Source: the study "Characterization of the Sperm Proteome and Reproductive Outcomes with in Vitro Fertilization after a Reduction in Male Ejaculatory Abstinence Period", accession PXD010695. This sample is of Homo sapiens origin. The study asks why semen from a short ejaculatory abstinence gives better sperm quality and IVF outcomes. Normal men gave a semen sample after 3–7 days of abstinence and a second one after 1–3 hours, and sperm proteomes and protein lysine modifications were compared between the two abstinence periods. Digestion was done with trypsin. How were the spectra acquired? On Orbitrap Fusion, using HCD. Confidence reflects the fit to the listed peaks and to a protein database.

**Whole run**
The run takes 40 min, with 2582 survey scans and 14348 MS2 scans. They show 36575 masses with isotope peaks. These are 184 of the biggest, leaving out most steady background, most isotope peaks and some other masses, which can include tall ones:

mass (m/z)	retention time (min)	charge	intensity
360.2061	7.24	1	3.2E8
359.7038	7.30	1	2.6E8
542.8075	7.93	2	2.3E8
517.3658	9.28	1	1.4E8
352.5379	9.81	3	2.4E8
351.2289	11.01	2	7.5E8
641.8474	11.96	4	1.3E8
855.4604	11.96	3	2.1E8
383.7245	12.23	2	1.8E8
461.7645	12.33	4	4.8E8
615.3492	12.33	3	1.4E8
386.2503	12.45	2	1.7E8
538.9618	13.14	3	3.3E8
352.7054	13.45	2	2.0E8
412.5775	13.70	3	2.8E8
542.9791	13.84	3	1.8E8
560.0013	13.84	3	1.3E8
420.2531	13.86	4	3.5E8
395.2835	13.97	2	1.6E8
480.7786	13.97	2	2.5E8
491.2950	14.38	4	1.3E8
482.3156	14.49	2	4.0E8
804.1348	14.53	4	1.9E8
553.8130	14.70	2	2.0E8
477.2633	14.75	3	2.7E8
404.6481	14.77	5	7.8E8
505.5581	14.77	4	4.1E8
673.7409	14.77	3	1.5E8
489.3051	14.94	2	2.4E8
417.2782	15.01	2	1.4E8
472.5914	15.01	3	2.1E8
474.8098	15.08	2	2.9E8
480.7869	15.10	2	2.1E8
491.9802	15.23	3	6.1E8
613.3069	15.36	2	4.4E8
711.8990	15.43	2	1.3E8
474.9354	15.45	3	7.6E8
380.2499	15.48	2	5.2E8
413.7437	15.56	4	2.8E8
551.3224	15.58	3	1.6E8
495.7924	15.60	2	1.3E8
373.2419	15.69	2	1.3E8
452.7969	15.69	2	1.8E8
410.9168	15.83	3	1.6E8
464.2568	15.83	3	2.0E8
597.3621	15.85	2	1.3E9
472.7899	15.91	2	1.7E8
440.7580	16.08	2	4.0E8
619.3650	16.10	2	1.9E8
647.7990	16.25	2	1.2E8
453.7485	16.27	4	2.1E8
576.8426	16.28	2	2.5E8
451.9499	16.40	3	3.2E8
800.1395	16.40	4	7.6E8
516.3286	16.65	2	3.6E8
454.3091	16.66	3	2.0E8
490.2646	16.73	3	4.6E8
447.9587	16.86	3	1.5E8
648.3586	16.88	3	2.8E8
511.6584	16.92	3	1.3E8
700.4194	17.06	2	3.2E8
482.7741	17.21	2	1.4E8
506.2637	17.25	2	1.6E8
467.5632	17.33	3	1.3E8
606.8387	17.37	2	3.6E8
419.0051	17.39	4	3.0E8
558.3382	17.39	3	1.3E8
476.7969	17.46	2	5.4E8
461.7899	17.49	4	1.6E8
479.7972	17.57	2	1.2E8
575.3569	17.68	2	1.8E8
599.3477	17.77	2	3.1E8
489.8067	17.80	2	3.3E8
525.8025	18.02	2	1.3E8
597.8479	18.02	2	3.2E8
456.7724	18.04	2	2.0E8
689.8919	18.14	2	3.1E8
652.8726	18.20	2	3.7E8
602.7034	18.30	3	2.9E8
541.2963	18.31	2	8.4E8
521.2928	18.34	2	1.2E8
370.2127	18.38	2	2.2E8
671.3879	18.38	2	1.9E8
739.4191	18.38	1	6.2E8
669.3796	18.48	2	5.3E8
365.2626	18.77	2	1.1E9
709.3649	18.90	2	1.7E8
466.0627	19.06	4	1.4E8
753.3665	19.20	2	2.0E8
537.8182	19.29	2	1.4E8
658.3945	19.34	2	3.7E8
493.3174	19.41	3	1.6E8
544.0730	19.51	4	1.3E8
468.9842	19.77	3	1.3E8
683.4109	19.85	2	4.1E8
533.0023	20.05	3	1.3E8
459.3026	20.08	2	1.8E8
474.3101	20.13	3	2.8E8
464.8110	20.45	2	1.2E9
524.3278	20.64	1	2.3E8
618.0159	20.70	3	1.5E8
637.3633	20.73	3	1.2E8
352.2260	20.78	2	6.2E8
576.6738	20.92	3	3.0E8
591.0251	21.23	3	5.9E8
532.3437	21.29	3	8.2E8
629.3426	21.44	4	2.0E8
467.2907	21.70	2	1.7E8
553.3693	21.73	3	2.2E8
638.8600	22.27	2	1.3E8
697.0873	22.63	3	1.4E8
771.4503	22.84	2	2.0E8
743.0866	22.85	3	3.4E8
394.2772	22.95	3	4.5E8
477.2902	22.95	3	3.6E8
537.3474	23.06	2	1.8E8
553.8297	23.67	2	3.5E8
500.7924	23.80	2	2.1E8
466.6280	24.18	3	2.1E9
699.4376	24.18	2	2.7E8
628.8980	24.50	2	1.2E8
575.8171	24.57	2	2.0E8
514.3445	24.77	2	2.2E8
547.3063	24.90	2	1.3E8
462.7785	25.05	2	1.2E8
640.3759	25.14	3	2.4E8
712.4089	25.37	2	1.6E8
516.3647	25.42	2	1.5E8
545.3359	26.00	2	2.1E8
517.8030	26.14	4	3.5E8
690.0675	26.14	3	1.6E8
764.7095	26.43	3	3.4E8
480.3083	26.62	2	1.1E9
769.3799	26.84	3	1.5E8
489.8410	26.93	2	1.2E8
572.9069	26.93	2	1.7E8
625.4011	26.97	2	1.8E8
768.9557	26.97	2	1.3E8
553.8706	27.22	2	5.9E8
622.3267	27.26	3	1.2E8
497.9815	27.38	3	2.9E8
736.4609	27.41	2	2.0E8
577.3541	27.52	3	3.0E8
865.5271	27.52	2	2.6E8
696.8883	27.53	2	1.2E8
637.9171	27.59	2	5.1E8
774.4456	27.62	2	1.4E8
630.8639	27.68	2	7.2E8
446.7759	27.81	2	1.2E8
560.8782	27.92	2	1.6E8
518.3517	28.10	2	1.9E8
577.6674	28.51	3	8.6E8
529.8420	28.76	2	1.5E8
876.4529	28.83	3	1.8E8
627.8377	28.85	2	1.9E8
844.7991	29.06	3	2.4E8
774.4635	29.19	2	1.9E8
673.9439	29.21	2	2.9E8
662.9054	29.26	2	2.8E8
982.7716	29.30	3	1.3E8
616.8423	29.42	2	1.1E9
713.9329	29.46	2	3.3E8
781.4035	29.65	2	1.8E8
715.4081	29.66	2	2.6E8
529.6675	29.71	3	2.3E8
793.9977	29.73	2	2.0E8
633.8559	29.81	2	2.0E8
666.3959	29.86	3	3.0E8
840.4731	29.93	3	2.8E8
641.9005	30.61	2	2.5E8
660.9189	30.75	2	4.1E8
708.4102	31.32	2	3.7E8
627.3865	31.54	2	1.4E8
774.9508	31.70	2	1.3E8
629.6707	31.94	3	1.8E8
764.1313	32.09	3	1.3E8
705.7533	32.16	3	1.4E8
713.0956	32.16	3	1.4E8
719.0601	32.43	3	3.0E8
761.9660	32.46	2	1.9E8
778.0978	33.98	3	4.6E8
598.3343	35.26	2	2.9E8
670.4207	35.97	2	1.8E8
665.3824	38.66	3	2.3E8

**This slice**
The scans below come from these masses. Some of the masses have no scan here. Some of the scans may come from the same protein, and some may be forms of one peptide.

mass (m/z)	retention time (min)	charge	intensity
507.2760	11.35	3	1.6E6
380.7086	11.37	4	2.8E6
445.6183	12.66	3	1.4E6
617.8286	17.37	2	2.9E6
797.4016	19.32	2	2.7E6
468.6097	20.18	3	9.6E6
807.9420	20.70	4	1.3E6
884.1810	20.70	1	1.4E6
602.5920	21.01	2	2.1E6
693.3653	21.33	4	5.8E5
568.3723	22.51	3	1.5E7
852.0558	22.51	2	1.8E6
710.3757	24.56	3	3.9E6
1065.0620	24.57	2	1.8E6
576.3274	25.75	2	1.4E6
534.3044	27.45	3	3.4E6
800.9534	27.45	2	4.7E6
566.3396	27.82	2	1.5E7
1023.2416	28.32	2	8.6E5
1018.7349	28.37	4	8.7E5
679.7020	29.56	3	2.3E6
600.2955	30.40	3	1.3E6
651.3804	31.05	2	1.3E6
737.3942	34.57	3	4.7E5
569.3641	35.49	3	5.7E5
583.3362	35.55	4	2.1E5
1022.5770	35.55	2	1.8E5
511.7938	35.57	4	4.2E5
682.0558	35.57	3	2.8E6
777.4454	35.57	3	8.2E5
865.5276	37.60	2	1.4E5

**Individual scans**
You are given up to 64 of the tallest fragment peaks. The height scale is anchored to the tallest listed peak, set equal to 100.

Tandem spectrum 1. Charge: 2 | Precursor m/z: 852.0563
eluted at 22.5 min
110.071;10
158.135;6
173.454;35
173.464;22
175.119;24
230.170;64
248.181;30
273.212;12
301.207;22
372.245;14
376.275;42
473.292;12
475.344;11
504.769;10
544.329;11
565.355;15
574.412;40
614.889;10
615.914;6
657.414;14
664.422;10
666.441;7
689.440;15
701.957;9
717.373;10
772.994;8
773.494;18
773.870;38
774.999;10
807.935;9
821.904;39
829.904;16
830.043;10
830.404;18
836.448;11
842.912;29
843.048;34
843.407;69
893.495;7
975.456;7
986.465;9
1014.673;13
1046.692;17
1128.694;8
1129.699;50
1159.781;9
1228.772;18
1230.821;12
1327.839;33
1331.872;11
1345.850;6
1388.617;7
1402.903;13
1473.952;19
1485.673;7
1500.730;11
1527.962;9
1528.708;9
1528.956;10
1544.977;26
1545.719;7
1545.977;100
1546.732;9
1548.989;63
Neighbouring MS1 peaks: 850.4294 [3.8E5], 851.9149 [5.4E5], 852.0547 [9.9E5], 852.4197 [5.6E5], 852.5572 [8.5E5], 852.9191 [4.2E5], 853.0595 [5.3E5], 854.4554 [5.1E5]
Annotated peaks:
whole tag: 230.170
a1+: 273.212
b1+: 301.207
b2+: 372.245
y1+: 376.275
b3+: 473.292
y2+: 475.344
b4+: 544.329
b7++: 565.355
y3+: 574.412
b8++: 614.889
y7++: 615.914
b5+: 657.414
b9++: 664.422
y8++: 666.441
y4+: 689.440
y9++: 701.957
p-H2O++: 843.048
b6+: 1014.673
y5+: 1046.692
b7+: 1129.699
y6+: 1159.781
b8+: 1228.772
y7+: 1230.821
b9+: 1327.839
y8+: 1331.872
y9+: 1402.903
Best candidate: [TMT6plex]-AATALK[TMT6plex]DVVK[TMT6plex]
Estimated probability: 99%
Lower-ranked matches: none found
Protein: Protein disulfide-isomerase A6 (PDIA6, Q15084)

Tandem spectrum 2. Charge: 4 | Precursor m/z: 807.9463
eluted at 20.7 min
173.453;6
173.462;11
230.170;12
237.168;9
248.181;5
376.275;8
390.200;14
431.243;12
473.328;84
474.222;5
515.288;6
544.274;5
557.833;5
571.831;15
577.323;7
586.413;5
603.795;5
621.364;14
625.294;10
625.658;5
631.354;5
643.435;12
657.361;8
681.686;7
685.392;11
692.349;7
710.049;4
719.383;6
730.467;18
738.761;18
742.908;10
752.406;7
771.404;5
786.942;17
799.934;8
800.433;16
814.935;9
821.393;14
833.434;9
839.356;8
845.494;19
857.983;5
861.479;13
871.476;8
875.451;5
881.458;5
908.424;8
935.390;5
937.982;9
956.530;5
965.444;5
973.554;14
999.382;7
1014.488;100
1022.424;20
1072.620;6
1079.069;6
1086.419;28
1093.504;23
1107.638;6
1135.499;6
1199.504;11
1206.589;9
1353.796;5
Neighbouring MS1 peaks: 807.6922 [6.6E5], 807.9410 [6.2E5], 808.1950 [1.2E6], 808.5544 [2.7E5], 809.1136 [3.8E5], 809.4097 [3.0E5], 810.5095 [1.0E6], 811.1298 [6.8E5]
Annotated peaks:
whole tag: 230.170
y2++: 237.168
y1+: 376.275
b1+: 390.200
y2+: 473.328
b3+: 544.274
y3+: 586.413
internal-PGINQD: 625.294
b13+++: 625.658
y4+: 643.435
b4+: 657.361
b15+++: 681.686
b16+++: 719.383
y5+: 730.467
y17+++: 738.761
b17+++: 752.406
b5+: 771.404
b19+++: 833.434
y6+: 845.494
internal-PGPHK[TMT6plex]D: 861.479
b21+++: 881.458
b13++: 937.982
y7-NH3+: 956.530
y7+: 973.554
b7+: 1014.488
y8+: 1072.620
y17++: 1107.638
y11+: 1353.796
Best candidate: [TMT6plex]-C[Carbamidomethyl]PGINQDPGPHK[TMT6plex]DPALVQDSGLPK[TMT6plex] as its M+1 isotope
Estimated probability: 99%
Lower-ranked matches: none found
Protein: Uncharacterized protein SPEM3 (SPEM3, A0A1B0GUW6)

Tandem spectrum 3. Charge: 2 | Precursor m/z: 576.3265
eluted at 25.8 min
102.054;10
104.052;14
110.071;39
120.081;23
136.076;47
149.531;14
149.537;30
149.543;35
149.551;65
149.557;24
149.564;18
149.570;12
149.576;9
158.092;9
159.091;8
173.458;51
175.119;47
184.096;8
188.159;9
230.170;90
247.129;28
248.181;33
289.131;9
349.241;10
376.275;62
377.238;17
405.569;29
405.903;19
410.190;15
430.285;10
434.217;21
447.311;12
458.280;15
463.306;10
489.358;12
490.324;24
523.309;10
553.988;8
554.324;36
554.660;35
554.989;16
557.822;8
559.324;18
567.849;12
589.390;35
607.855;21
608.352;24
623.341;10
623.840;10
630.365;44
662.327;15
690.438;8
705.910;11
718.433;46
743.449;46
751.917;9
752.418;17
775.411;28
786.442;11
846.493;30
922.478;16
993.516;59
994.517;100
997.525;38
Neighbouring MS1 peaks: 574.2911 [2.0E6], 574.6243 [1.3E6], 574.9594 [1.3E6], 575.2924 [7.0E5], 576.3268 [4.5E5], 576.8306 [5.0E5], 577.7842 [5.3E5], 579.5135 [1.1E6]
Annotated peaks:
immonium E: 102.054
immonium M: 104.052
immonium F: 120.081
y1-NH3+: 158.092
y1+: 175.119
whole tag: 230.170
y2-NH3+: 289.131
a1+: 349.241
b1+: 377.238
y3+: 434.217
b2+: 490.324
b3+: 589.390
y5+: 662.327
a4+: 690.438
b4+: 718.433
y6+: 775.411
b5+: 846.493
Best candidate: [TMT6plex]-FLVEQMR
Estimated probability: 99%
Lower-ranked matches: none found
Protein: Phosphatidylinositol 4,5-bisphosphate 3-kinase catalytic subunit alpha isoform (PIK3CA, P42336)

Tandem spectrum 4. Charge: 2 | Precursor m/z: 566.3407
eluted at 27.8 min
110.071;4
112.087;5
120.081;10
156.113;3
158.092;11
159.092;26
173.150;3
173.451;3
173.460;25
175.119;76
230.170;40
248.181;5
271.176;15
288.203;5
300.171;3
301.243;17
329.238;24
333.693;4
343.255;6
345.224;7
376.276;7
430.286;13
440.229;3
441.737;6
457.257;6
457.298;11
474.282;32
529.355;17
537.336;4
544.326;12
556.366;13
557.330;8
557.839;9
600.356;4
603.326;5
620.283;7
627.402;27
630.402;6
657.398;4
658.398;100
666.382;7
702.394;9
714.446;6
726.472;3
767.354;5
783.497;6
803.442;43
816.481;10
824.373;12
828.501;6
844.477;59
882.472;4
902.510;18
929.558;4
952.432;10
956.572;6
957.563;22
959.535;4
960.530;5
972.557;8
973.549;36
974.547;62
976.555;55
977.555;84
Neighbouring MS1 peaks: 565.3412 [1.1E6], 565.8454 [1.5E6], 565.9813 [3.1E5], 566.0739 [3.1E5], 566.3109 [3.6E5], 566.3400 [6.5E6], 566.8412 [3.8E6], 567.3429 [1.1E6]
Annotated peaks:
immonium R-NH3: 112.087
y1-NH3+: 158.092
immonium W: 159.092
y1+: 175.119
whole tag: 230.170
y2-NH3+: 271.176
y2+: 288.203
internal-WL: 300.171
a1+: 301.243
b1+: 329.238
b2+: 430.286
y3-NH3+: 457.257
y3+: 474.282
b3+: 529.355
p-H2O++: 557.330
y4+: 603.326
a4+: 630.402
b4+: 658.398
y5+: 702.394
y6+: 803.442
a5+: 816.481
b5+: 844.477
b6+: 957.563
Best candidate: [TMT6plex]-VTVEWLR
Estimated probability: 99%
Lower-ranked matches: none found
Protein: Left-right determination factor 1 (LEFTY1, O75610) (or a close relative)

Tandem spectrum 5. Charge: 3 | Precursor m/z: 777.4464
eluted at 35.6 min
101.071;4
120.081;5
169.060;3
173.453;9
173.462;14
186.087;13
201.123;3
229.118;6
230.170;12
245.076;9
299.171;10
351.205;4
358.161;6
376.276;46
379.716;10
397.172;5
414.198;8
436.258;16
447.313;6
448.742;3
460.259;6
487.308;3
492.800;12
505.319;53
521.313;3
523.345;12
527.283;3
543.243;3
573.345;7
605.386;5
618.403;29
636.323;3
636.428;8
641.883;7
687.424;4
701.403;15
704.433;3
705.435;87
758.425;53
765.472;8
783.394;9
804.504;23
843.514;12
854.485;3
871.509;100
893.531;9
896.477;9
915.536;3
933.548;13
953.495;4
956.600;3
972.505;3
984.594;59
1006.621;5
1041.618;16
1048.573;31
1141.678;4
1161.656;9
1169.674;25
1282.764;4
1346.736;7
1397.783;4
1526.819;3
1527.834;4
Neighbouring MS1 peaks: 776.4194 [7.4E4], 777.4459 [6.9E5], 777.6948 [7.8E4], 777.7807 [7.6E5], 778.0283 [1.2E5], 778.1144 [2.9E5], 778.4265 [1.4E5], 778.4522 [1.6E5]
Annotated peaks:
immonium Q: 101.071
internal-QG: 186.087
internal-SL: 201.123
internal-LD: 229.118
whole tag: 230.170
internal-DE: 245.076
internal-LQG: 299.171
internal-LDE: 358.161
y1+: 376.276
internal-GQLD: 414.198
b2+: 460.259
y2-H2O+: 487.308
y2+: 505.319
b3+: 573.345
y3+: 618.403
y4-H2O+: 687.424
b4+: 701.403
y4+: 705.435
b5+: 758.425
y5+: 804.504
a6+: 843.514
b6-NH3+: 854.485
b6+: 871.509
y6-H2O+: 915.536
y6+: 933.548
a7+: 956.600
b7+: 984.594
b8+: 1041.618
y7+: 1048.573
a9+: 1141.678
y8+: 1161.656
b9+: 1169.674
b10+: 1282.764
y10+: 1346.736
b11+: 1397.783
b12+: 1526.819
b12+ iso1: 1527.834
Best candidate: [TMT6plex]-TELQGLIGQLDEVSLEK[TMT6plex]
Estimated probability: 99%
Lower-ranked matches: none found
Protein: BAG family molecular chaperone regulator 5 (BAG5, Q9UL15)

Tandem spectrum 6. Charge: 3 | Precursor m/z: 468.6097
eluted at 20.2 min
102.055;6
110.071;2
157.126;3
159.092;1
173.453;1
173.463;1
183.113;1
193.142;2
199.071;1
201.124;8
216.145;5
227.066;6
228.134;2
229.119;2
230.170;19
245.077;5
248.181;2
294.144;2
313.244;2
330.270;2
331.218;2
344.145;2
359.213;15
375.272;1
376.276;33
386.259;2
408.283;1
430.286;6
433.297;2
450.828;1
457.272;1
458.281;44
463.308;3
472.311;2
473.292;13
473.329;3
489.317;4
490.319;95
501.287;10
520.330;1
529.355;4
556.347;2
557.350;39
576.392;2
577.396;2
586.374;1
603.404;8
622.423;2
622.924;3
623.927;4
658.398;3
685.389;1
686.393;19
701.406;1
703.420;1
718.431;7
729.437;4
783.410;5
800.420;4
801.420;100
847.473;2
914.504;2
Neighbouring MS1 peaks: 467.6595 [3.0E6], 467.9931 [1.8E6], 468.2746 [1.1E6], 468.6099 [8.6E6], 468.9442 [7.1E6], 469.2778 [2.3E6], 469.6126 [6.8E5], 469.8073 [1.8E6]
Annotated peaks:
immonium E: 102.055
internal-VE-CO: 201.124
internal-ED-H2O: 227.066
internal-IN: 228.134
internal-VE: 229.119
whole tag: 230.170
internal-ED: 245.077
a1+: 331.218
internal-VED: 344.145
b1+: 359.213
y1+: 376.276
a2+: 430.286
b2+: 458.281
y2-H2O+: 472.311
y2-NH3+: 473.292
y2+: 490.319
a3+: 529.355
b3+: 557.350
y3-NH3+: 586.374
y3+: 603.404
a4+: 658.398
b4+: 686.393
y4-NH3+: 701.406
y4+: 718.431
b5-H2O+: 783.410
b5+: 801.420
y5+: 847.473
b6+: 914.504
Best candidate: [TMT6plex]-EVVEDINK[TMT6plex]
Estimated probability: 99%
Lower-ranked matches: none found
Protein: BAG family molecular chaperone regulator 5 (BAG5, Q9UL15)

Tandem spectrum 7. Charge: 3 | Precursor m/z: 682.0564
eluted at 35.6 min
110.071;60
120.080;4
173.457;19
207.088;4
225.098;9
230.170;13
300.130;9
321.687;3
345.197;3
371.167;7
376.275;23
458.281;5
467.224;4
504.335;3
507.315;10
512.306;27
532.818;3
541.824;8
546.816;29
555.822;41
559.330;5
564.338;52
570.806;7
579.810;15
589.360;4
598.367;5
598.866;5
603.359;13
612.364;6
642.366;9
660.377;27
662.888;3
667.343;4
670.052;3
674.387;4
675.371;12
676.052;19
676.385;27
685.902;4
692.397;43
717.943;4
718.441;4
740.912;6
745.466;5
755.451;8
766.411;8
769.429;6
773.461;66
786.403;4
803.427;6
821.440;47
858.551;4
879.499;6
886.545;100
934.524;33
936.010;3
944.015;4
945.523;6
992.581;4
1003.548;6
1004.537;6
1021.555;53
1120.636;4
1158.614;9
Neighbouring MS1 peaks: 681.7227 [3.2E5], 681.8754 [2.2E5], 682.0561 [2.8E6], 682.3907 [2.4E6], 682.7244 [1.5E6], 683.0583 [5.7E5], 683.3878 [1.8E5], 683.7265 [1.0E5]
Annotated peaks:
immonium H: 110.071
internal-HS-H2O: 207.088
internal-HS: 225.098
whole tag: 230.170
b1+: 345.197
y1+: 376.275
b2+: 458.281
internal-HSLE: 467.224
y2+: 507.315
b7++: 512.306
b8-H2O++: 546.816
b8++: 555.822
b3+: 559.330
y3+: 564.338
y8-H2O++: 570.806
y8++: 579.810
b9-H2O++: 603.359
b9++: 612.364
b4-H2O+: 642.366
b4+: 660.377
y4-H2O+: 674.387
y4-NH3+: 675.371
p-H2O+++: 676.052
p-NH3+++: 676.385
y4+: 692.397
b11++: 740.912
a5+: 745.466
b5-H2O+: 755.451
b12++: 769.429
b5+: 773.461
y5-H2O+: 803.427
y5+: 821.440
a6+: 858.551
b6+: 886.545
y6+: 934.524
y7-H2O+: 1003.548
y7-NH3+: 1004.537
y7+: 1021.555
y8+: 1158.614
Best candidate: [TMT6plex]-DITTLLHSLEQGMK[TMT6plex]
Estimated probability: 99%
Lower-ranked matches: none found
Protein: E3 ubiquitin-protein ligase TRIM69 (TRIM69, Q86WT6)

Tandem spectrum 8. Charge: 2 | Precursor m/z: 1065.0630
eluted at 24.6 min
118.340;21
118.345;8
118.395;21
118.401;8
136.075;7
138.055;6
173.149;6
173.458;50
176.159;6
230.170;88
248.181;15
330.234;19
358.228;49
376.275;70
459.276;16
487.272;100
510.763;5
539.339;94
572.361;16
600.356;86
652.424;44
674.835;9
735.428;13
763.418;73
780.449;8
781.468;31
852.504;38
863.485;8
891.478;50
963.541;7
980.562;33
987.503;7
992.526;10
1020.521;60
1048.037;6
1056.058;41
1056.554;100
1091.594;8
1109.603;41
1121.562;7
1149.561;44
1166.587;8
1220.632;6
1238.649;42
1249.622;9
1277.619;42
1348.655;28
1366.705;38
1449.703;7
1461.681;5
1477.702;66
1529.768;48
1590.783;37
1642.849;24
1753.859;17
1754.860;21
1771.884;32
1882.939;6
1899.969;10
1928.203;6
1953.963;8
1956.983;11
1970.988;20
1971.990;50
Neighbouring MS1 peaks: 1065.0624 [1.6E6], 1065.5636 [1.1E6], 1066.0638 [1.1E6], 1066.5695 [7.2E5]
Annotated peaks:
immonium Y: 136.075
whole tag: 230.170
a1+: 330.234
b1+: 358.228
y1+: 376.275
a2+: 459.276
b2+: 487.272
y2+: 539.339
a3+: 572.361
b3+: 600.356
y3+: 652.424
a4+: 735.428
b4+: 763.418
y4+: 781.468
y5+: 852.504
a5+: 863.485
b5+: 891.478
y6-NH3+: 963.541
y6+: 980.562
a6+: 992.526
b6+: 1020.521
p-H2O++: 1056.058
p-NH3++: 1056.554
y7-H2O+: 1091.594
y7+: 1109.603
a7+: 1121.562
b7+: 1149.561
y8-H2O+: 1220.632
y8+: 1238.649
a8+: 1249.622
b8+: 1277.619
b9+: 1348.655
y9+: 1366.705
a10+: 1449.703
b10+: 1477.702
y10+: 1529.768
b11+: 1590.783
y11+: 1642.849
b12+: 1753.859
y12-NH3+: 1754.860
y12+: 1771.884
Best candidate: [TMT6plex]-QELYQEEQAEIYK[TMT6plex]
Estimated probability: 99%
Lower-ranked matches: none found
Protein: Meiosis-specific nuclear structural protein 1 (MNS1, Q8NEH6)

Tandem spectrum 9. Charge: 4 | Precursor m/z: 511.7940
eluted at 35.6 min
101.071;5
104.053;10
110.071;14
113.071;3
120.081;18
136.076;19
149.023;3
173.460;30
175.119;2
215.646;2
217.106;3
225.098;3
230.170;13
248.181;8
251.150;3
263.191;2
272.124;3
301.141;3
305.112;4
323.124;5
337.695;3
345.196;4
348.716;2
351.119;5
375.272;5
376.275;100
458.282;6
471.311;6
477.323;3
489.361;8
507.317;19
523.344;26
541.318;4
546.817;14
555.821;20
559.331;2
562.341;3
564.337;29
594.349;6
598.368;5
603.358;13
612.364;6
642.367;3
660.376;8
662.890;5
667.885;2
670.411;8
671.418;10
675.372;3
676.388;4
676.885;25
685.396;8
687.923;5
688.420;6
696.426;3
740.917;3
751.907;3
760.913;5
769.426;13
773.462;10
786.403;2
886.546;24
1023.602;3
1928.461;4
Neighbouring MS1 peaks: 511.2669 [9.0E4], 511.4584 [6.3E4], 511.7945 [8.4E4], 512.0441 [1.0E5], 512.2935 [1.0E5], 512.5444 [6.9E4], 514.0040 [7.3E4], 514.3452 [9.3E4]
Same neutral mass as scan 7, at another charge and at about the same time. The peaks in common include that scan's b6+, b8++, b9++, b11++, b12++, y1+, y2+ and y3+.
Annotated peaks:
immonium Q: 101.071
immonium M: 104.053
immonium H: 110.071
internal-HS: 225.098
whole tag: 230.170
internal-LH: 251.150
b1+: 345.196
y1+: 376.275
b2+: 458.282
y2+: 507.317
b3-H2O+: 541.318
b8-H2O++: 546.817
b8++: 555.821
b3+: 559.331
y3+: 564.337
b9-H2O++: 603.358
b9++: 612.364
b4-H2O+: 642.367
b4+: 660.376
b10-H2O++: 667.885
y4-NH3+: 675.372
b10++: 676.885
b11++: 740.917
b12-NH3++: 760.913
b12++: 769.426
b5+: 773.462
b6+: 886.546
b7+: 1023.602
Best candidate: [TMT6plex]-DITTLLHSLEQGMK[TMT6plex]
Estimated probability: 99%
Lower-ranked matches: none found
Protein: E3 ubiquitin-protein ligase TRIM69 (TRIM69, Q86WT6)

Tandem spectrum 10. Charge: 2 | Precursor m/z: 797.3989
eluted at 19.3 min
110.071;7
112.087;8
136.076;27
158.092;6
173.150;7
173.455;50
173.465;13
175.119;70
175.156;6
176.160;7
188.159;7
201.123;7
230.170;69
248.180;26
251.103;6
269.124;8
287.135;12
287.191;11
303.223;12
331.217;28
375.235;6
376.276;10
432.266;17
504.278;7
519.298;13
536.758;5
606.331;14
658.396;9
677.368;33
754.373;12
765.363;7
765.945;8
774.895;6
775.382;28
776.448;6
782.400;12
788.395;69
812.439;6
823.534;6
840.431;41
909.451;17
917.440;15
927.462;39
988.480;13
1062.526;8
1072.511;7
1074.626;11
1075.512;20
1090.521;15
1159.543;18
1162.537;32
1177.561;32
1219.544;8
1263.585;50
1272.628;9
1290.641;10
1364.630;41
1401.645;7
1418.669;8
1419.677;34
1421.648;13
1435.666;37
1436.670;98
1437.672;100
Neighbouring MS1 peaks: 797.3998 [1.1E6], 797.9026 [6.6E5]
Annotated peaks:
immonium R-NH3: 112.087
immonium Y: 136.076
y1-NH3+: 158.092
y1+: 175.119
internal-SL: 201.123
whole tag: 230.170
internal-YS: 251.103
y2-NH3+: 287.135
a1+: 303.223
b1+: 331.217
b2+: 432.266
y4+: 504.278
b3+: 519.298
b4+: 606.331
b5+: 677.368
y6+: 754.373
p-H2O++: 788.395
a6+: 812.439
b6+: 840.431
b7-H2O+: 909.451
y7+: 917.440
b7+: 927.462
y8+: 988.480
a8+: 1062.526
b8-H2O+: 1072.511
y9+: 1075.512
b8+: 1090.521
b9-H2O+: 1159.543
y10+: 1162.537
b9+: 1177.561
y11+: 1263.585
b10-H2O+: 1272.628
b10+: 1290.641
b11+: 1419.677
Best candidate: [TMT6plex]-TTSSAYSYSLER
Estimated probability: 99%
Lower-ranked matches: none found
Protein: Pyruvate dehydrogenase phosphatase regulatory subunit, mitochondrial (PDPR, Q8NCN5)

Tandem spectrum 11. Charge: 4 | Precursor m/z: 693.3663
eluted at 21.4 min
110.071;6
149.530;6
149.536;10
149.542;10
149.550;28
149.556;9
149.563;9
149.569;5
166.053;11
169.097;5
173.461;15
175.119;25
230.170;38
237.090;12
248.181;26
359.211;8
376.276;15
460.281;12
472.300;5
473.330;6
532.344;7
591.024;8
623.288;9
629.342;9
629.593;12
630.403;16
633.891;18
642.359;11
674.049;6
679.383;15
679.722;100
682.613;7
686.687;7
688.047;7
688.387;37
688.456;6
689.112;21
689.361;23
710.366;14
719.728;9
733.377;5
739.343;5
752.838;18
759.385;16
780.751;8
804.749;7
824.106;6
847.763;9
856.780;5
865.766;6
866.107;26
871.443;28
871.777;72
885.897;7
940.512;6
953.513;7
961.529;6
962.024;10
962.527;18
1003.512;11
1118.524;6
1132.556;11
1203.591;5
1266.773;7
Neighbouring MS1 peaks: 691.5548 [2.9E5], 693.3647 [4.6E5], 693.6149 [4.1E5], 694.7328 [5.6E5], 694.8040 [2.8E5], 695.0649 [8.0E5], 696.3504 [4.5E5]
Annotated peaks: -
Best candidate: not identified

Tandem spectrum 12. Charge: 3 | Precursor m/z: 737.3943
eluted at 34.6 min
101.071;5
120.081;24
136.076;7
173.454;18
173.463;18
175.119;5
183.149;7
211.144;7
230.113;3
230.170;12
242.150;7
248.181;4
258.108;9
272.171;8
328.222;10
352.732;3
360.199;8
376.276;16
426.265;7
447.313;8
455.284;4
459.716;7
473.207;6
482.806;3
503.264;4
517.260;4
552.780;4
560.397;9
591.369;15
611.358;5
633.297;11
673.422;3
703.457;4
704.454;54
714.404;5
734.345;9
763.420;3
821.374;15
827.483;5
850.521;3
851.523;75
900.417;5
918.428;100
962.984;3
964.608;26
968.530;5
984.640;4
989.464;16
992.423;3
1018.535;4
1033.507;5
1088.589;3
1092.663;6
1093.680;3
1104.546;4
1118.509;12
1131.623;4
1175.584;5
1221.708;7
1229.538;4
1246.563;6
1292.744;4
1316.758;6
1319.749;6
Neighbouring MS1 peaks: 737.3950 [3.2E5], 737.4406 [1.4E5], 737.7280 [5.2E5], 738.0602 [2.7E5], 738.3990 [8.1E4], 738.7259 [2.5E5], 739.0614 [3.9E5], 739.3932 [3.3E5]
Annotated peaks:
immonium Q: 101.071
immonium F: 120.081
y1+: 175.119
internal-QE-CO: 230.113
whole tag: 230.170
internal-LQ: 242.150
internal-QE: 258.108
internal-TLL: 328.222
y3+: 360.199
y9++: 459.716
b3+: 591.369
y6+: 633.297
b4+: 704.454
y7+: 734.345
y8+: 821.374
b5+: 851.523
y9-H2O+: 900.417
y9+: 918.428
b6+: 964.608
y10+: 989.464
b7+: 1092.663
y11+: 1118.509
b8+: 1221.708
y12-NH3+: 1229.538
y12+: 1246.563
b9+: 1292.744
Best candidate: [TMT6plex]-FTLLFLQEAPSTGSEGQR
Estimated probability: 99%
Lower-ranked matches: none found
Protein: NADPH-dependent diflavin oxidoreductase 1 (NDOR1, Q9UHB4)

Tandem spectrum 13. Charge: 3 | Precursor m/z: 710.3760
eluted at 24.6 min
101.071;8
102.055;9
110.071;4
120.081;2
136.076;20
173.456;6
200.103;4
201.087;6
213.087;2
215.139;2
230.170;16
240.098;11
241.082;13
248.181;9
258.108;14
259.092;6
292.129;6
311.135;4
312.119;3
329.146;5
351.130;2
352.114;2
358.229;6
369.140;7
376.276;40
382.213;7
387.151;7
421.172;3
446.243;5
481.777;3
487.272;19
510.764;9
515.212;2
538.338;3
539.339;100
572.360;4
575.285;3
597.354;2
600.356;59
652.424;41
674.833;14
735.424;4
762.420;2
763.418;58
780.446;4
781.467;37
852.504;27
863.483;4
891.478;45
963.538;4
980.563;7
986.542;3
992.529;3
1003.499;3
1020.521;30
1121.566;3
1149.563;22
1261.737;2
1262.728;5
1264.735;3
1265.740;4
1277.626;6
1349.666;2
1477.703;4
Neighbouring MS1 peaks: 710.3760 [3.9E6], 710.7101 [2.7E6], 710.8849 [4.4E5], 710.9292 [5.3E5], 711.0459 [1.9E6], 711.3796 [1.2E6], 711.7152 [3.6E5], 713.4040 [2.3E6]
The same neutral mass as scan 8, in a different charge state and at about the same time. Recurring here: scan 8's b8+, b10+, y1+, y2+, y3+, y4+, y5+ and y6+.
Annotated peaks:
immonium Q: 101.071
immonium E: 102.055
immonium Y: 136.076
internal-QA: 200.103
internal-AE: 201.087
whole tag: 230.170
internal-QE-H2O: 240.098
internal-EE-H2O: 241.082
internal-QE: 258.108
internal-EE: 259.092
internal-YQ: 292.129
internal-EQA-H2O: 311.135
internal-EQA: 329.146
b1+: 358.229
internal-QEE-H2O: 369.140
y1+: 376.276
internal-QEE: 387.151
internal-YQE: 421.172
y6-H2O++: 481.777
b2+: 487.272
internal-QEEQ: 515.212
y2+: 539.339
a3+: 572.360
b3+: 600.356
y3+: 652.424
a4+: 735.424
b4+: 763.418
y4+: 781.467
y5+: 852.504
a5+: 863.483
b5+: 891.478
y6-NH3+: 963.538
y6+: 980.563
a6+: 992.529
b6-NH3+: 1003.499
b6+: 1020.521
a7+: 1121.566
b7+: 1149.563
b8+: 1277.626
b10+: 1477.703
Best candidate: [TMT6plex]-QELYQEEQAEIYK[TMT6plex]
Estimated probability: 99%
Lower-ranked matches: none found
Protein: Meiosis-specific nuclear structural protein 1 (MNS1, Q8NEH6)

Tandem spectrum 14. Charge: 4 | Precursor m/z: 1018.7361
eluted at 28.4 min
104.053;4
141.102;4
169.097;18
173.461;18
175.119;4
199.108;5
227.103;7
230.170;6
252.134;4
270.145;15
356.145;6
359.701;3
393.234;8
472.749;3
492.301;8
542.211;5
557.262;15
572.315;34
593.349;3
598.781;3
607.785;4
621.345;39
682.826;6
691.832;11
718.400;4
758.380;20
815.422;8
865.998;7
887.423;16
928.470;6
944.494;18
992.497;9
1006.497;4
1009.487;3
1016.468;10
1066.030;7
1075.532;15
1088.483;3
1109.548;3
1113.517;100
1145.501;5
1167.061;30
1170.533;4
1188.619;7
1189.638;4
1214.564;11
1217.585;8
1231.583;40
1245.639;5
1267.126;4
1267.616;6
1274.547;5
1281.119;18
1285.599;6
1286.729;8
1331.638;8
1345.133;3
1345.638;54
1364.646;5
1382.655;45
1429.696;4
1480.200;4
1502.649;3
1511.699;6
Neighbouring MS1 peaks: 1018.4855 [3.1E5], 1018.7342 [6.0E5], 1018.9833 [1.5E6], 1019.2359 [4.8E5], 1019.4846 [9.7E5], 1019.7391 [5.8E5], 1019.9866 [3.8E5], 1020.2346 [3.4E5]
Annotated peaks:
immonium M: 104.053
internal-PA-CO: 141.102
internal-PA: 169.097
y1+: 175.119
internal-TP: 199.108
internal-EP: 227.103
whole tag: 230.170
internal-PAT-H2O: 252.134
internal-PAT: 270.145
internal-PEE: 356.145
b1+: 393.234
b2+: 492.301
internal-PEEGE: 542.211
y10++: 557.262
y5+: 572.315
a3+: 593.349
y11-H2O++: 598.781
y11++: 607.785
b3+: 621.345
y13-H2O++: 682.826
y13++: 691.832
b4+: 718.400
y7+: 758.380
b12++: 815.422
y8+: 887.423
b14++: 928.470
b6+: 944.494
b15++: 992.497
y9+: 1016.468
b16++: 1066.030
b7+: 1075.532
b17++: 1109.548
y10+: 1113.517
b18++: 1167.061
b8+: 1188.619
y11+: 1214.564
b19++: 1231.583
b9+: 1245.639
b20++: 1281.119
y12+: 1285.599
b21++: 1345.638
y13-H2O+: 1364.646
y13+: 1382.655
b24++: 1480.200
y14+: 1511.699
Best candidate: [TMT6plex]-YVEPPEMIGPMRPEQFSDEVEPATPEEGEPATQR
Estimated probability: 99%
Lower-ranked matches: none found
Protein: G antigen 13 (GAGE13, Q4V321) (or a close relative)

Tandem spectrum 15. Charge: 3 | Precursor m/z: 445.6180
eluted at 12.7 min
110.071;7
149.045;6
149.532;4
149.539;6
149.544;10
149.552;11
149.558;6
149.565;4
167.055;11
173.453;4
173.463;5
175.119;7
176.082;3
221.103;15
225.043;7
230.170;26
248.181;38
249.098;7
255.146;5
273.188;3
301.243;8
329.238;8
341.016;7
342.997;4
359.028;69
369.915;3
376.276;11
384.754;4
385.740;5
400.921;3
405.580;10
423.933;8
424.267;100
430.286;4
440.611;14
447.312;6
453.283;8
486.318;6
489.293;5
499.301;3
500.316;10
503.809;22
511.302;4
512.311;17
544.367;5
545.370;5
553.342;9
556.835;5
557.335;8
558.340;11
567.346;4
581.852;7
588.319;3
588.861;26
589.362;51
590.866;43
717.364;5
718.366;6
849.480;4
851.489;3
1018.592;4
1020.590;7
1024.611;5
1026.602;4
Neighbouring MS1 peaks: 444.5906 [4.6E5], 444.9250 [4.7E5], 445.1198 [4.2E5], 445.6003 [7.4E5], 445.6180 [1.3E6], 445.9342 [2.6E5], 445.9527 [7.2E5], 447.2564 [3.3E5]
Annotated peaks:
whole tag: 230.170
a1+: 301.243
b1+: 329.238
y1+: 376.276
b2+: 430.286
y6++: 453.283
b3-H2O+: 499.301
y7++: 503.809
Best candidate: [TMT6plex]-VTSVVPFK[TMT6plex]
Estimated probability: 65%
Lower-ranked matches: something unlisted [35%]
Protein: Activity-dependent neuroprotector homeobox protein 2 (ADNP2, Q6IQ32), if the peptide is right

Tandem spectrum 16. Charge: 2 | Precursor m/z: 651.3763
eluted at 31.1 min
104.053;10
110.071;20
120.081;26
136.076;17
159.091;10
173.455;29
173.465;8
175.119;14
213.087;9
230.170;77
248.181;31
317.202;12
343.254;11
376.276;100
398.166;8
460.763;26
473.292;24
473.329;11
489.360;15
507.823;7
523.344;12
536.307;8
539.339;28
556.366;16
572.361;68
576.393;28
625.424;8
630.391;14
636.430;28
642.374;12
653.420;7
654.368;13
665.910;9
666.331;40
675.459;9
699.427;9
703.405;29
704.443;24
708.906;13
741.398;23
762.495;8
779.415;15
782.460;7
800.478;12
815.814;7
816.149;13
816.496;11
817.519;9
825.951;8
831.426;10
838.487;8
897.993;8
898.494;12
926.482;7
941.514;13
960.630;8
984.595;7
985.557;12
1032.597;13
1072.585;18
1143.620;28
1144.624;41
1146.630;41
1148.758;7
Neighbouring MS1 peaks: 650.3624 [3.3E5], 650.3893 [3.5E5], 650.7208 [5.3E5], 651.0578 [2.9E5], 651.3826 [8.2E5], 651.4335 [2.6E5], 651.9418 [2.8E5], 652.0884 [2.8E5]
Annotated peaks:
immonium F: 120.081
whole tag: 230.170
b1+: 317.202
y1+: 376.276
y2+: 523.344
y3+: 636.430
p-H2O++: 642.374
b4+: 666.331
b5+: 779.415
y5+: 838.487
b6+: 926.482
y6+: 985.557
Best candidate: [TMT6plex]-SFSDLFK[TMT6plex]
Estimated probability: 98%
Lower-ranked matches: none found
Protein: Transforming acidic coiled-coil-containing protein 3 (TACC3, Q9Y6A5)

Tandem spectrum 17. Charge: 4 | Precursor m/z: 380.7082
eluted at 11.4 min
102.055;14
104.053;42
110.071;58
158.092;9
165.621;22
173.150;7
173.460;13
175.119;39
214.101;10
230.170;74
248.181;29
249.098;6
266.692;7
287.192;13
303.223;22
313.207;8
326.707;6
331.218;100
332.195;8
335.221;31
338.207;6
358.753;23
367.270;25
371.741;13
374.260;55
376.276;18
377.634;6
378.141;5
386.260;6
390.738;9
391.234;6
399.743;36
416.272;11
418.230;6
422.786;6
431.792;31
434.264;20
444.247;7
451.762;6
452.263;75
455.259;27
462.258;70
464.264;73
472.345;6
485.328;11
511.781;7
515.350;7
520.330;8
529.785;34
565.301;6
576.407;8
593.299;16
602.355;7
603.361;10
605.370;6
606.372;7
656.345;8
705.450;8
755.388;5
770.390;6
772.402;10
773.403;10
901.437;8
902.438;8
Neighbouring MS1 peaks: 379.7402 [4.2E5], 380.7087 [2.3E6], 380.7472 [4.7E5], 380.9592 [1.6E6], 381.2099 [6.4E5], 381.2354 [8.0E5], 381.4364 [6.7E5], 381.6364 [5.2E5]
Annotated peaks:
immonium E: 102.055
immonium M: 104.053
immonium H: 110.071
y1-NH3+: 158.092
y1+: 175.119
whole tag: 230.170
y2++: 266.692
a1+: 303.223
y3-NH3++: 326.707
b1+: 331.218
y3++: 335.221
y4-H2O++: 390.738
y4++: 399.743
a2+: 434.264
b2-H2O+: 444.247
y5-H2O++: 455.259
b2+: 462.258
y5++: 464.264
y2-NH3+: 515.350
y6++: 529.785
a3+: 565.301
b3+: 593.299
Best candidate: [TMT6plex]-TMMEEHK[TMT6plex]R
Estimated probability: 99%
Lower-ranked matches: none found
Protein: Meiosis-specific nuclear structural protein 1 (MNS1, Q8NEH6)

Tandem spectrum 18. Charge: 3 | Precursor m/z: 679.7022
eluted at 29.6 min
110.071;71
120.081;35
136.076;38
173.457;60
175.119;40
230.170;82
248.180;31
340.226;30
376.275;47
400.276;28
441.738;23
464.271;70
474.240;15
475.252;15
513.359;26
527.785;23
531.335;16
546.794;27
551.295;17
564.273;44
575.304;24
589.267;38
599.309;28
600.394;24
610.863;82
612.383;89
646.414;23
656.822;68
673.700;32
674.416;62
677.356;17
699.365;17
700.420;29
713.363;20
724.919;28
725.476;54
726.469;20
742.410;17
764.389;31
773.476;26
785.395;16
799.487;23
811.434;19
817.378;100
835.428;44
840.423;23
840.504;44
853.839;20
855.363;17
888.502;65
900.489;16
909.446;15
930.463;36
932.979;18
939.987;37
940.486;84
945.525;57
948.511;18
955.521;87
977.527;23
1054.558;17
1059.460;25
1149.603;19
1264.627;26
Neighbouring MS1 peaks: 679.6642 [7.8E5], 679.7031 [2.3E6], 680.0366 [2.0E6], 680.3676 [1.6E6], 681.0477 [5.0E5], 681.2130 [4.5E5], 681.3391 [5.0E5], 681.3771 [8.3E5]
Annotated peaks:
immonium F: 120.081
whole tag: 230.170
y3++: 340.226
y1+: 376.275
b2+: 474.240
b3+: 589.267
y8++: 610.863
p-H2O+++: 673.700
y10++: 724.919
b5+: 817.378
b6+: 930.463
y6-NH3+: 977.527
Best candidate: [TMT6plex]-EDDIDLLGEEFRK[TMT6plex]
Estimated probability: 99%
Lower-ranked matches: none found
Protein: Meiosis-specific nuclear structural protein 1 (MNS1, Q8NEH6)

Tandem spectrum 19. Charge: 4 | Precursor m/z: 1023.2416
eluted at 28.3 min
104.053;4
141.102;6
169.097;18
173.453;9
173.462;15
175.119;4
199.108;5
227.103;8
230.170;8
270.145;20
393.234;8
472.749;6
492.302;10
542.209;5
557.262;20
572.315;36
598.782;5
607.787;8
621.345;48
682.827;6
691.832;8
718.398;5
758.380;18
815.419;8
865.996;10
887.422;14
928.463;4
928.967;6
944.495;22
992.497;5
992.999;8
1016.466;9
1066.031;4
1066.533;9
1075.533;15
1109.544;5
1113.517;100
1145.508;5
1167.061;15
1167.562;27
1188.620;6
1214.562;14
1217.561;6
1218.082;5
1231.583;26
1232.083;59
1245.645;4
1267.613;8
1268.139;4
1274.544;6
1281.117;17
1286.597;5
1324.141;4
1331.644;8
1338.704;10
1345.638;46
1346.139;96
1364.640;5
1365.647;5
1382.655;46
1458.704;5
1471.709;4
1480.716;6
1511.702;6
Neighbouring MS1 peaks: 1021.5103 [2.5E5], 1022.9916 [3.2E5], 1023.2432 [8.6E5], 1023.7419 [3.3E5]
Annotated peaks:
immonium M: 104.053
internal-PA-CO: 141.102
internal-PA: 169.097
y1+: 175.119
internal-TP: 199.108
internal-EP: 227.103
whole tag: 230.170
internal-ATP: 270.145
b1+: 393.234
b2+: 492.302
internal-PEEGE: 542.209
y10++: 557.262
y5+: 572.315
y11-H2O++: 598.782
y11++: 607.787
b3+: 621.345
b4+: 718.398
y7+: 758.380
b12++: 815.419
y8+: 887.422
b14++: 928.463
b14++ iso1: 928.967
b6+: 944.495
b15++: 992.497
b15++ iso1: 992.999
y9+: 1016.466
b16++: 1066.031
b16++ iso1: 1066.533
b7+: 1075.533
b17++: 1109.544
y10+: 1113.517
b18++: 1167.061
b18++ iso1: 1167.562
b8+: 1188.620
y11+: 1214.562
b19++: 1231.583
b19++ iso1: 1232.083
b9+: 1245.645
b20++: 1281.117
b21++: 1345.638
b21++ iso1: 1346.139
Best candidate: [TMT6plex]-YVEPPEMIGPMRPEQFSDEVEP[Oxidation]ATPEEGEPATQR as its M+2 isotope
Estimated probability: 85%
Lower-ranked matches: [TMT6plex]-YVEPPEMIGPM[Oxidation]RPEQFSDEVEPATPEEGEPATQR as its M+2 isotope [5%]
Protein: G antigen 13 (GAGE13, Q4V321) (or a close relative)

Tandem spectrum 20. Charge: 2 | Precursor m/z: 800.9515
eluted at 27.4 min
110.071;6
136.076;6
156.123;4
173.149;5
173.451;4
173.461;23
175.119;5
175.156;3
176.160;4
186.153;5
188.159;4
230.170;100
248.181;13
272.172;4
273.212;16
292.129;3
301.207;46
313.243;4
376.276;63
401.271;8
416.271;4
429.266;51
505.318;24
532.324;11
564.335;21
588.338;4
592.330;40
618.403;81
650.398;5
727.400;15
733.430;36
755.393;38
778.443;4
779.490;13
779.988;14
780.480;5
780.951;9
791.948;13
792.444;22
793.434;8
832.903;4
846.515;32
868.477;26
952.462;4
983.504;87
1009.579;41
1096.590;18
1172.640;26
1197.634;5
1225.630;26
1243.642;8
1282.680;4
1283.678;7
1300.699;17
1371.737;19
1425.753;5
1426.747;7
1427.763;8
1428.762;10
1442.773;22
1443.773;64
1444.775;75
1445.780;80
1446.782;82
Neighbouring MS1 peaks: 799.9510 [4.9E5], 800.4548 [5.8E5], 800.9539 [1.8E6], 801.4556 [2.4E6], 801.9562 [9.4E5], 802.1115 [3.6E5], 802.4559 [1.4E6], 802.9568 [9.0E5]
Annotated peaks:
immonium Y: 136.076
whole tag: 230.170
a1+: 273.212
internal-QY: 292.129
b1+: 301.207
y1+: 376.276
a2+: 401.271
b2+: 429.266
y2+: 505.318
a3+: 564.335
b3+: 592.330
y3+: 618.403
a4+: 727.400
y4+: 733.430
b4+: 755.393
p-H2O++: 791.948
p-NH3++: 792.444
y5+: 846.515
b5+: 868.477
b6+: 983.504
y6+: 1009.579
b7+: 1096.590
y7+: 1172.640
a8+: 1197.634
b8+: 1225.630
y8-H2O+: 1282.680
y8-NH3+: 1283.678
y8+: 1300.699
Best candidate: [TMT6plex]-AQYYLDLEK[TMT6plex]
Estimated probability: 99%
Lower-ranked matches: none found
Protein: Meiosis-specific nuclear structural protein 1 (MNS1, Q8NEH6)

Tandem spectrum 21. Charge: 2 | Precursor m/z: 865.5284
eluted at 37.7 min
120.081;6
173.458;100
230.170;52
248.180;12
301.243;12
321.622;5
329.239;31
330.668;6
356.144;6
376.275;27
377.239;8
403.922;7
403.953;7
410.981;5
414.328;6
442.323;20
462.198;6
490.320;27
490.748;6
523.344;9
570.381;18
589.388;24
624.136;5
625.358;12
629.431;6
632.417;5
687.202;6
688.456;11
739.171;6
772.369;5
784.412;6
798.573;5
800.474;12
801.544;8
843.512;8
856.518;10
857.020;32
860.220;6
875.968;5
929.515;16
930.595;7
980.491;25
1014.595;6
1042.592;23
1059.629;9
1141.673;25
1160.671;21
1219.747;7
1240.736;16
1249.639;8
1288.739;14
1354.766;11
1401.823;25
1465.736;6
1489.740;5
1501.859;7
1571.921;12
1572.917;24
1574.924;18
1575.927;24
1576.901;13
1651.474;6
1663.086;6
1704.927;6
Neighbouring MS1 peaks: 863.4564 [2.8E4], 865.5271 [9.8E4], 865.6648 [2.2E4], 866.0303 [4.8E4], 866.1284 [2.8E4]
Annotated peaks: -
Best candidate: unassigned

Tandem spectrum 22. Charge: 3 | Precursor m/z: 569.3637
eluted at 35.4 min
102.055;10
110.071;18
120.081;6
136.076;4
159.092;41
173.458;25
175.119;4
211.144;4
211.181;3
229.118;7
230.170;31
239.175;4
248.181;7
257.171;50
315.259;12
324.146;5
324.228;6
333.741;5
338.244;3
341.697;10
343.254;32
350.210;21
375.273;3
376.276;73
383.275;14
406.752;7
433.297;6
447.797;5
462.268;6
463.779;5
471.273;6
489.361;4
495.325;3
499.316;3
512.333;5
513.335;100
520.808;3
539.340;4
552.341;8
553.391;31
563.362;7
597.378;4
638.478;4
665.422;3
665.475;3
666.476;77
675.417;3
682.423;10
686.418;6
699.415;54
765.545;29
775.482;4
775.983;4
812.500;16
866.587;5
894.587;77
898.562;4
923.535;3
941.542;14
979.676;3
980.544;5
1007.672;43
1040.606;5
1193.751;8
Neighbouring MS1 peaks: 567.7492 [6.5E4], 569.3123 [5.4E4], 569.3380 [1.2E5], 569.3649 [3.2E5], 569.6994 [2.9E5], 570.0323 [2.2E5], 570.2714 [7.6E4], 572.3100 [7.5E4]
Annotated peaks:
immonium E: 102.055
immonium H: 110.071
immonium W: 159.092
internal-PL: 211.144
internal-VE: 229.118
whole tag: 230.170
y2++: 257.171
a1+: 315.259
internal-WH: 324.146
internal-PLL: 324.228
y3-NH3++: 341.697
b1+: 343.254
y3++: 350.210
y1+: 376.276
y4++: 406.752
y5-H2O++: 462.268
y5++: 471.273
y2-H2O+: 495.325
y2+: 513.335
y6++: 520.808
internal-PLLVE: 552.341
b3+: 553.391
p-H2O+++: 563.362
a4+: 638.478
internal-PLLVEL: 665.422
b4+: 666.476
y9++: 682.423
y3+: 699.415
b5+: 765.545
y4+: 812.500
a6+: 866.587
b6+: 894.587
y5-H2O+: 923.535
y5+: 941.542
a7+: 979.676
b7+: 1007.672
y6+: 1040.606
b8+: 1193.751
Best candidate: [TMT6plex]-IPLLVELWHK[TMT6plex]
Estimated probability: 99%
Lower-ranked matches: none found
Protein: Centrosomal protein of 120 kDa (CEP120, Q8N960)

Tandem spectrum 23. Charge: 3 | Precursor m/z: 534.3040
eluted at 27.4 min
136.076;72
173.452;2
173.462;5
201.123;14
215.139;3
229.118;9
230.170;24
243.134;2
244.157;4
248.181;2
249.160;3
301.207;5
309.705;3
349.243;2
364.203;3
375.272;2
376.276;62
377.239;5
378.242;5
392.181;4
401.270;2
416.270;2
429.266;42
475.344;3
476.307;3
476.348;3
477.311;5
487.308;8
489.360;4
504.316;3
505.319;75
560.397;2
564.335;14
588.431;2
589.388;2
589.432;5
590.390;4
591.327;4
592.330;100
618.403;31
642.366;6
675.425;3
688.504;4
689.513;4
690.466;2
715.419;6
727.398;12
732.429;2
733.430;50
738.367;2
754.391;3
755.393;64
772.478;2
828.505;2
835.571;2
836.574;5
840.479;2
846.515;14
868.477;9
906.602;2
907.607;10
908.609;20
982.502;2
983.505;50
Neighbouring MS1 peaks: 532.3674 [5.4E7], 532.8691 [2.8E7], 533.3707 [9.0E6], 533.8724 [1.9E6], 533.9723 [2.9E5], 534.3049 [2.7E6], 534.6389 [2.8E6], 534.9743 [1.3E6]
The same neutral mass as scan 20, at another charge and at about the same time. The peaks in common include that scan's b4+, b5+, b6+, y1+, y2+, y3+, y4+ and y5+.
Annotated peaks:
immonium Y: 136.076
internal-LD-CO: 201.123
internal-LE-CO: 215.139
internal-LD: 229.118
whole tag: 230.170
internal-LE: 243.134
y2-H2O++: 244.157
b1+: 301.207
y3++: 309.705
y1+: 376.276
internal-YLD: 392.181
a2+: 401.270
b2+: 429.266
y2-H2O+: 487.308
y2+: 505.319
a3+: 564.335
b3+: 592.330
y3+: 618.403
y4-H2O+: 715.419
a4+: 727.398
y4+: 733.430
b4-NH3+: 738.367
b4+: 755.393
y5-H2O+: 828.505
a5+: 840.479
y5+: 846.515
b5+: 868.477
b6+: 983.505
Best candidate: [TMT6plex]-AQYYLDLEK[TMT6plex]
Estimated probability: 99%
Lower-ranked matches: none found
Protein: Meiosis-specific nuclear structural protein 1 (MNS1, Q8NEH6)

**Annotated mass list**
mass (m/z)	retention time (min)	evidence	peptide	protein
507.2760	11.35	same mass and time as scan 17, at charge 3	[TMT6plex]-TMMEEHK[TMT6plex]R	MNS1
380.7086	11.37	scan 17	[TMT6plex]-TMMEEHK[TMT6plex]R	MNS1
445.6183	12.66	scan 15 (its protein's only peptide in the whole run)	[TMT6plex]-VTSVVPFK[TMT6plex] (uncertain)	ADNP2, if the peptide is right (rests on one peptide)
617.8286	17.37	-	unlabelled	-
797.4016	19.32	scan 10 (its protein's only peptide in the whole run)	[TMT6plex]-TTSSAYSYSLER	PDPR (rests on one peptide)
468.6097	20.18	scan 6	[TMT6plex]-EVVEDINK[TMT6plex]	BAG5
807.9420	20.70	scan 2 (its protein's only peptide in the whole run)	[TMT6plex]-C[Carbamidomethyl]PGINQDPGPHK[TMT6plex]DPALVQDSGLPK[TMT6plex] as its M+1 isotope	SPEM3 (rests on one peptide)
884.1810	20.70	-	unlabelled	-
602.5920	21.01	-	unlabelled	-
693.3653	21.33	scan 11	unlabelled	-
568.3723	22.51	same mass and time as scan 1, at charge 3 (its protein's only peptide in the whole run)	[TMT6plex]-AATALK[TMT6plex]DVVK[TMT6plex]	PDIA6 (rests on one peptide)
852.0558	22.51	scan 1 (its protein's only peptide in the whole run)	[TMT6plex]-AATALK[TMT6plex]DVVK[TMT6plex]	PDIA6 (rests on one peptide)
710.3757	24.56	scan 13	[TMT6plex]-QELYQEEQAEIYK[TMT6plex]	MNS1
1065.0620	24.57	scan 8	[TMT6plex]-QELYQEEQAEIYK[TMT6plex]	MNS1
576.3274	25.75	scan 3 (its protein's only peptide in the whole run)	[TMT6plex]-FLVEQMR	PIK3CA (rests on one peptide)
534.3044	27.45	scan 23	[TMT6plex]-AQYYLDLEK[TMT6plex]	MNS1
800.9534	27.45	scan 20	[TMT6plex]-AQYYLDLEK[TMT6plex]	MNS1
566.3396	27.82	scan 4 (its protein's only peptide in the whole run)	[TMT6plex]-VTVEWLR	LEFTY1 (or a close relative) (rests on one peptide)
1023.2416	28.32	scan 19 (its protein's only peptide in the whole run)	[TMT6plex]-YVEPPEMIGPMRPEQFSDEVEP[Oxidation]ATPEEGEPATQR as its M+2 isotope (site uncertain)	GAGE13 (or a close relative) (rests on one peptide)
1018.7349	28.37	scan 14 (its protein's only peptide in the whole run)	[TMT6plex]-YVEPPEMIGPMRPEQFSDEVEPATPEEGEPATQR	GAGE13 (or a close relative) (rests on one peptide)
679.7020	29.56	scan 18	[TMT6plex]-EDDIDLLGEEFRK[TMT6plex]	MNS1
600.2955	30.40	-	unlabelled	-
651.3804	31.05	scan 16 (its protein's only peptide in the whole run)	[TMT6plex]-SFSDLFK[TMT6plex]	TACC3 (rests on one peptide)
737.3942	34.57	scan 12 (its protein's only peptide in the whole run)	[TMT6plex]-FTLLFLQEAPSTGSEGQR	NDOR1 (rests on one peptide)
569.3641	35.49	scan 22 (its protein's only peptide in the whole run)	[TMT6plex]-IPLLVELWHK[TMT6plex]	CEP120 (rests on one peptide)
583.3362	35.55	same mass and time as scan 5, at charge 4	[TMT6plex]-TELQGLIGQLDEVSLEK[TMT6plex]	BAG5
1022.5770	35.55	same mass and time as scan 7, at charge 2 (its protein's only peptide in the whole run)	[TMT6plex]-DITTLLHSLEQGMK[TMT6plex]	TRIM69 (rests on one peptide)
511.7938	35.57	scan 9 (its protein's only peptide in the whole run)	[TMT6plex]-DITTLLHSLEQGMK[TMT6plex]	TRIM69 (rests on one peptide)
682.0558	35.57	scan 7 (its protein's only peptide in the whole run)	[TMT6plex]-DITTLLHSLEQGMK[TMT6plex]	TRIM69 (rests on one peptide)
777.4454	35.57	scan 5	[TMT6plex]-TELQGLIGQLDEVSLEK[TMT6plex]	BAG5
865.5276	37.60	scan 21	unlabelled	-

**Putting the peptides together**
- Scans 5 and 6: 2 peptides of BAG family molecular chaperone regulator 5 (BAG5, Q9UL15). These scans cover residues 244-251 and 308-324 of its 447 residues.
- Scans 8, 13, 17, 18, 20 and 23: 4 peptides of Meiosis-specific nuclear structural protein 1 (MNS1, Q8NEH6). These scans cover residues 161-168, 185-193, 321-333 and 471-483 of its 495 residues.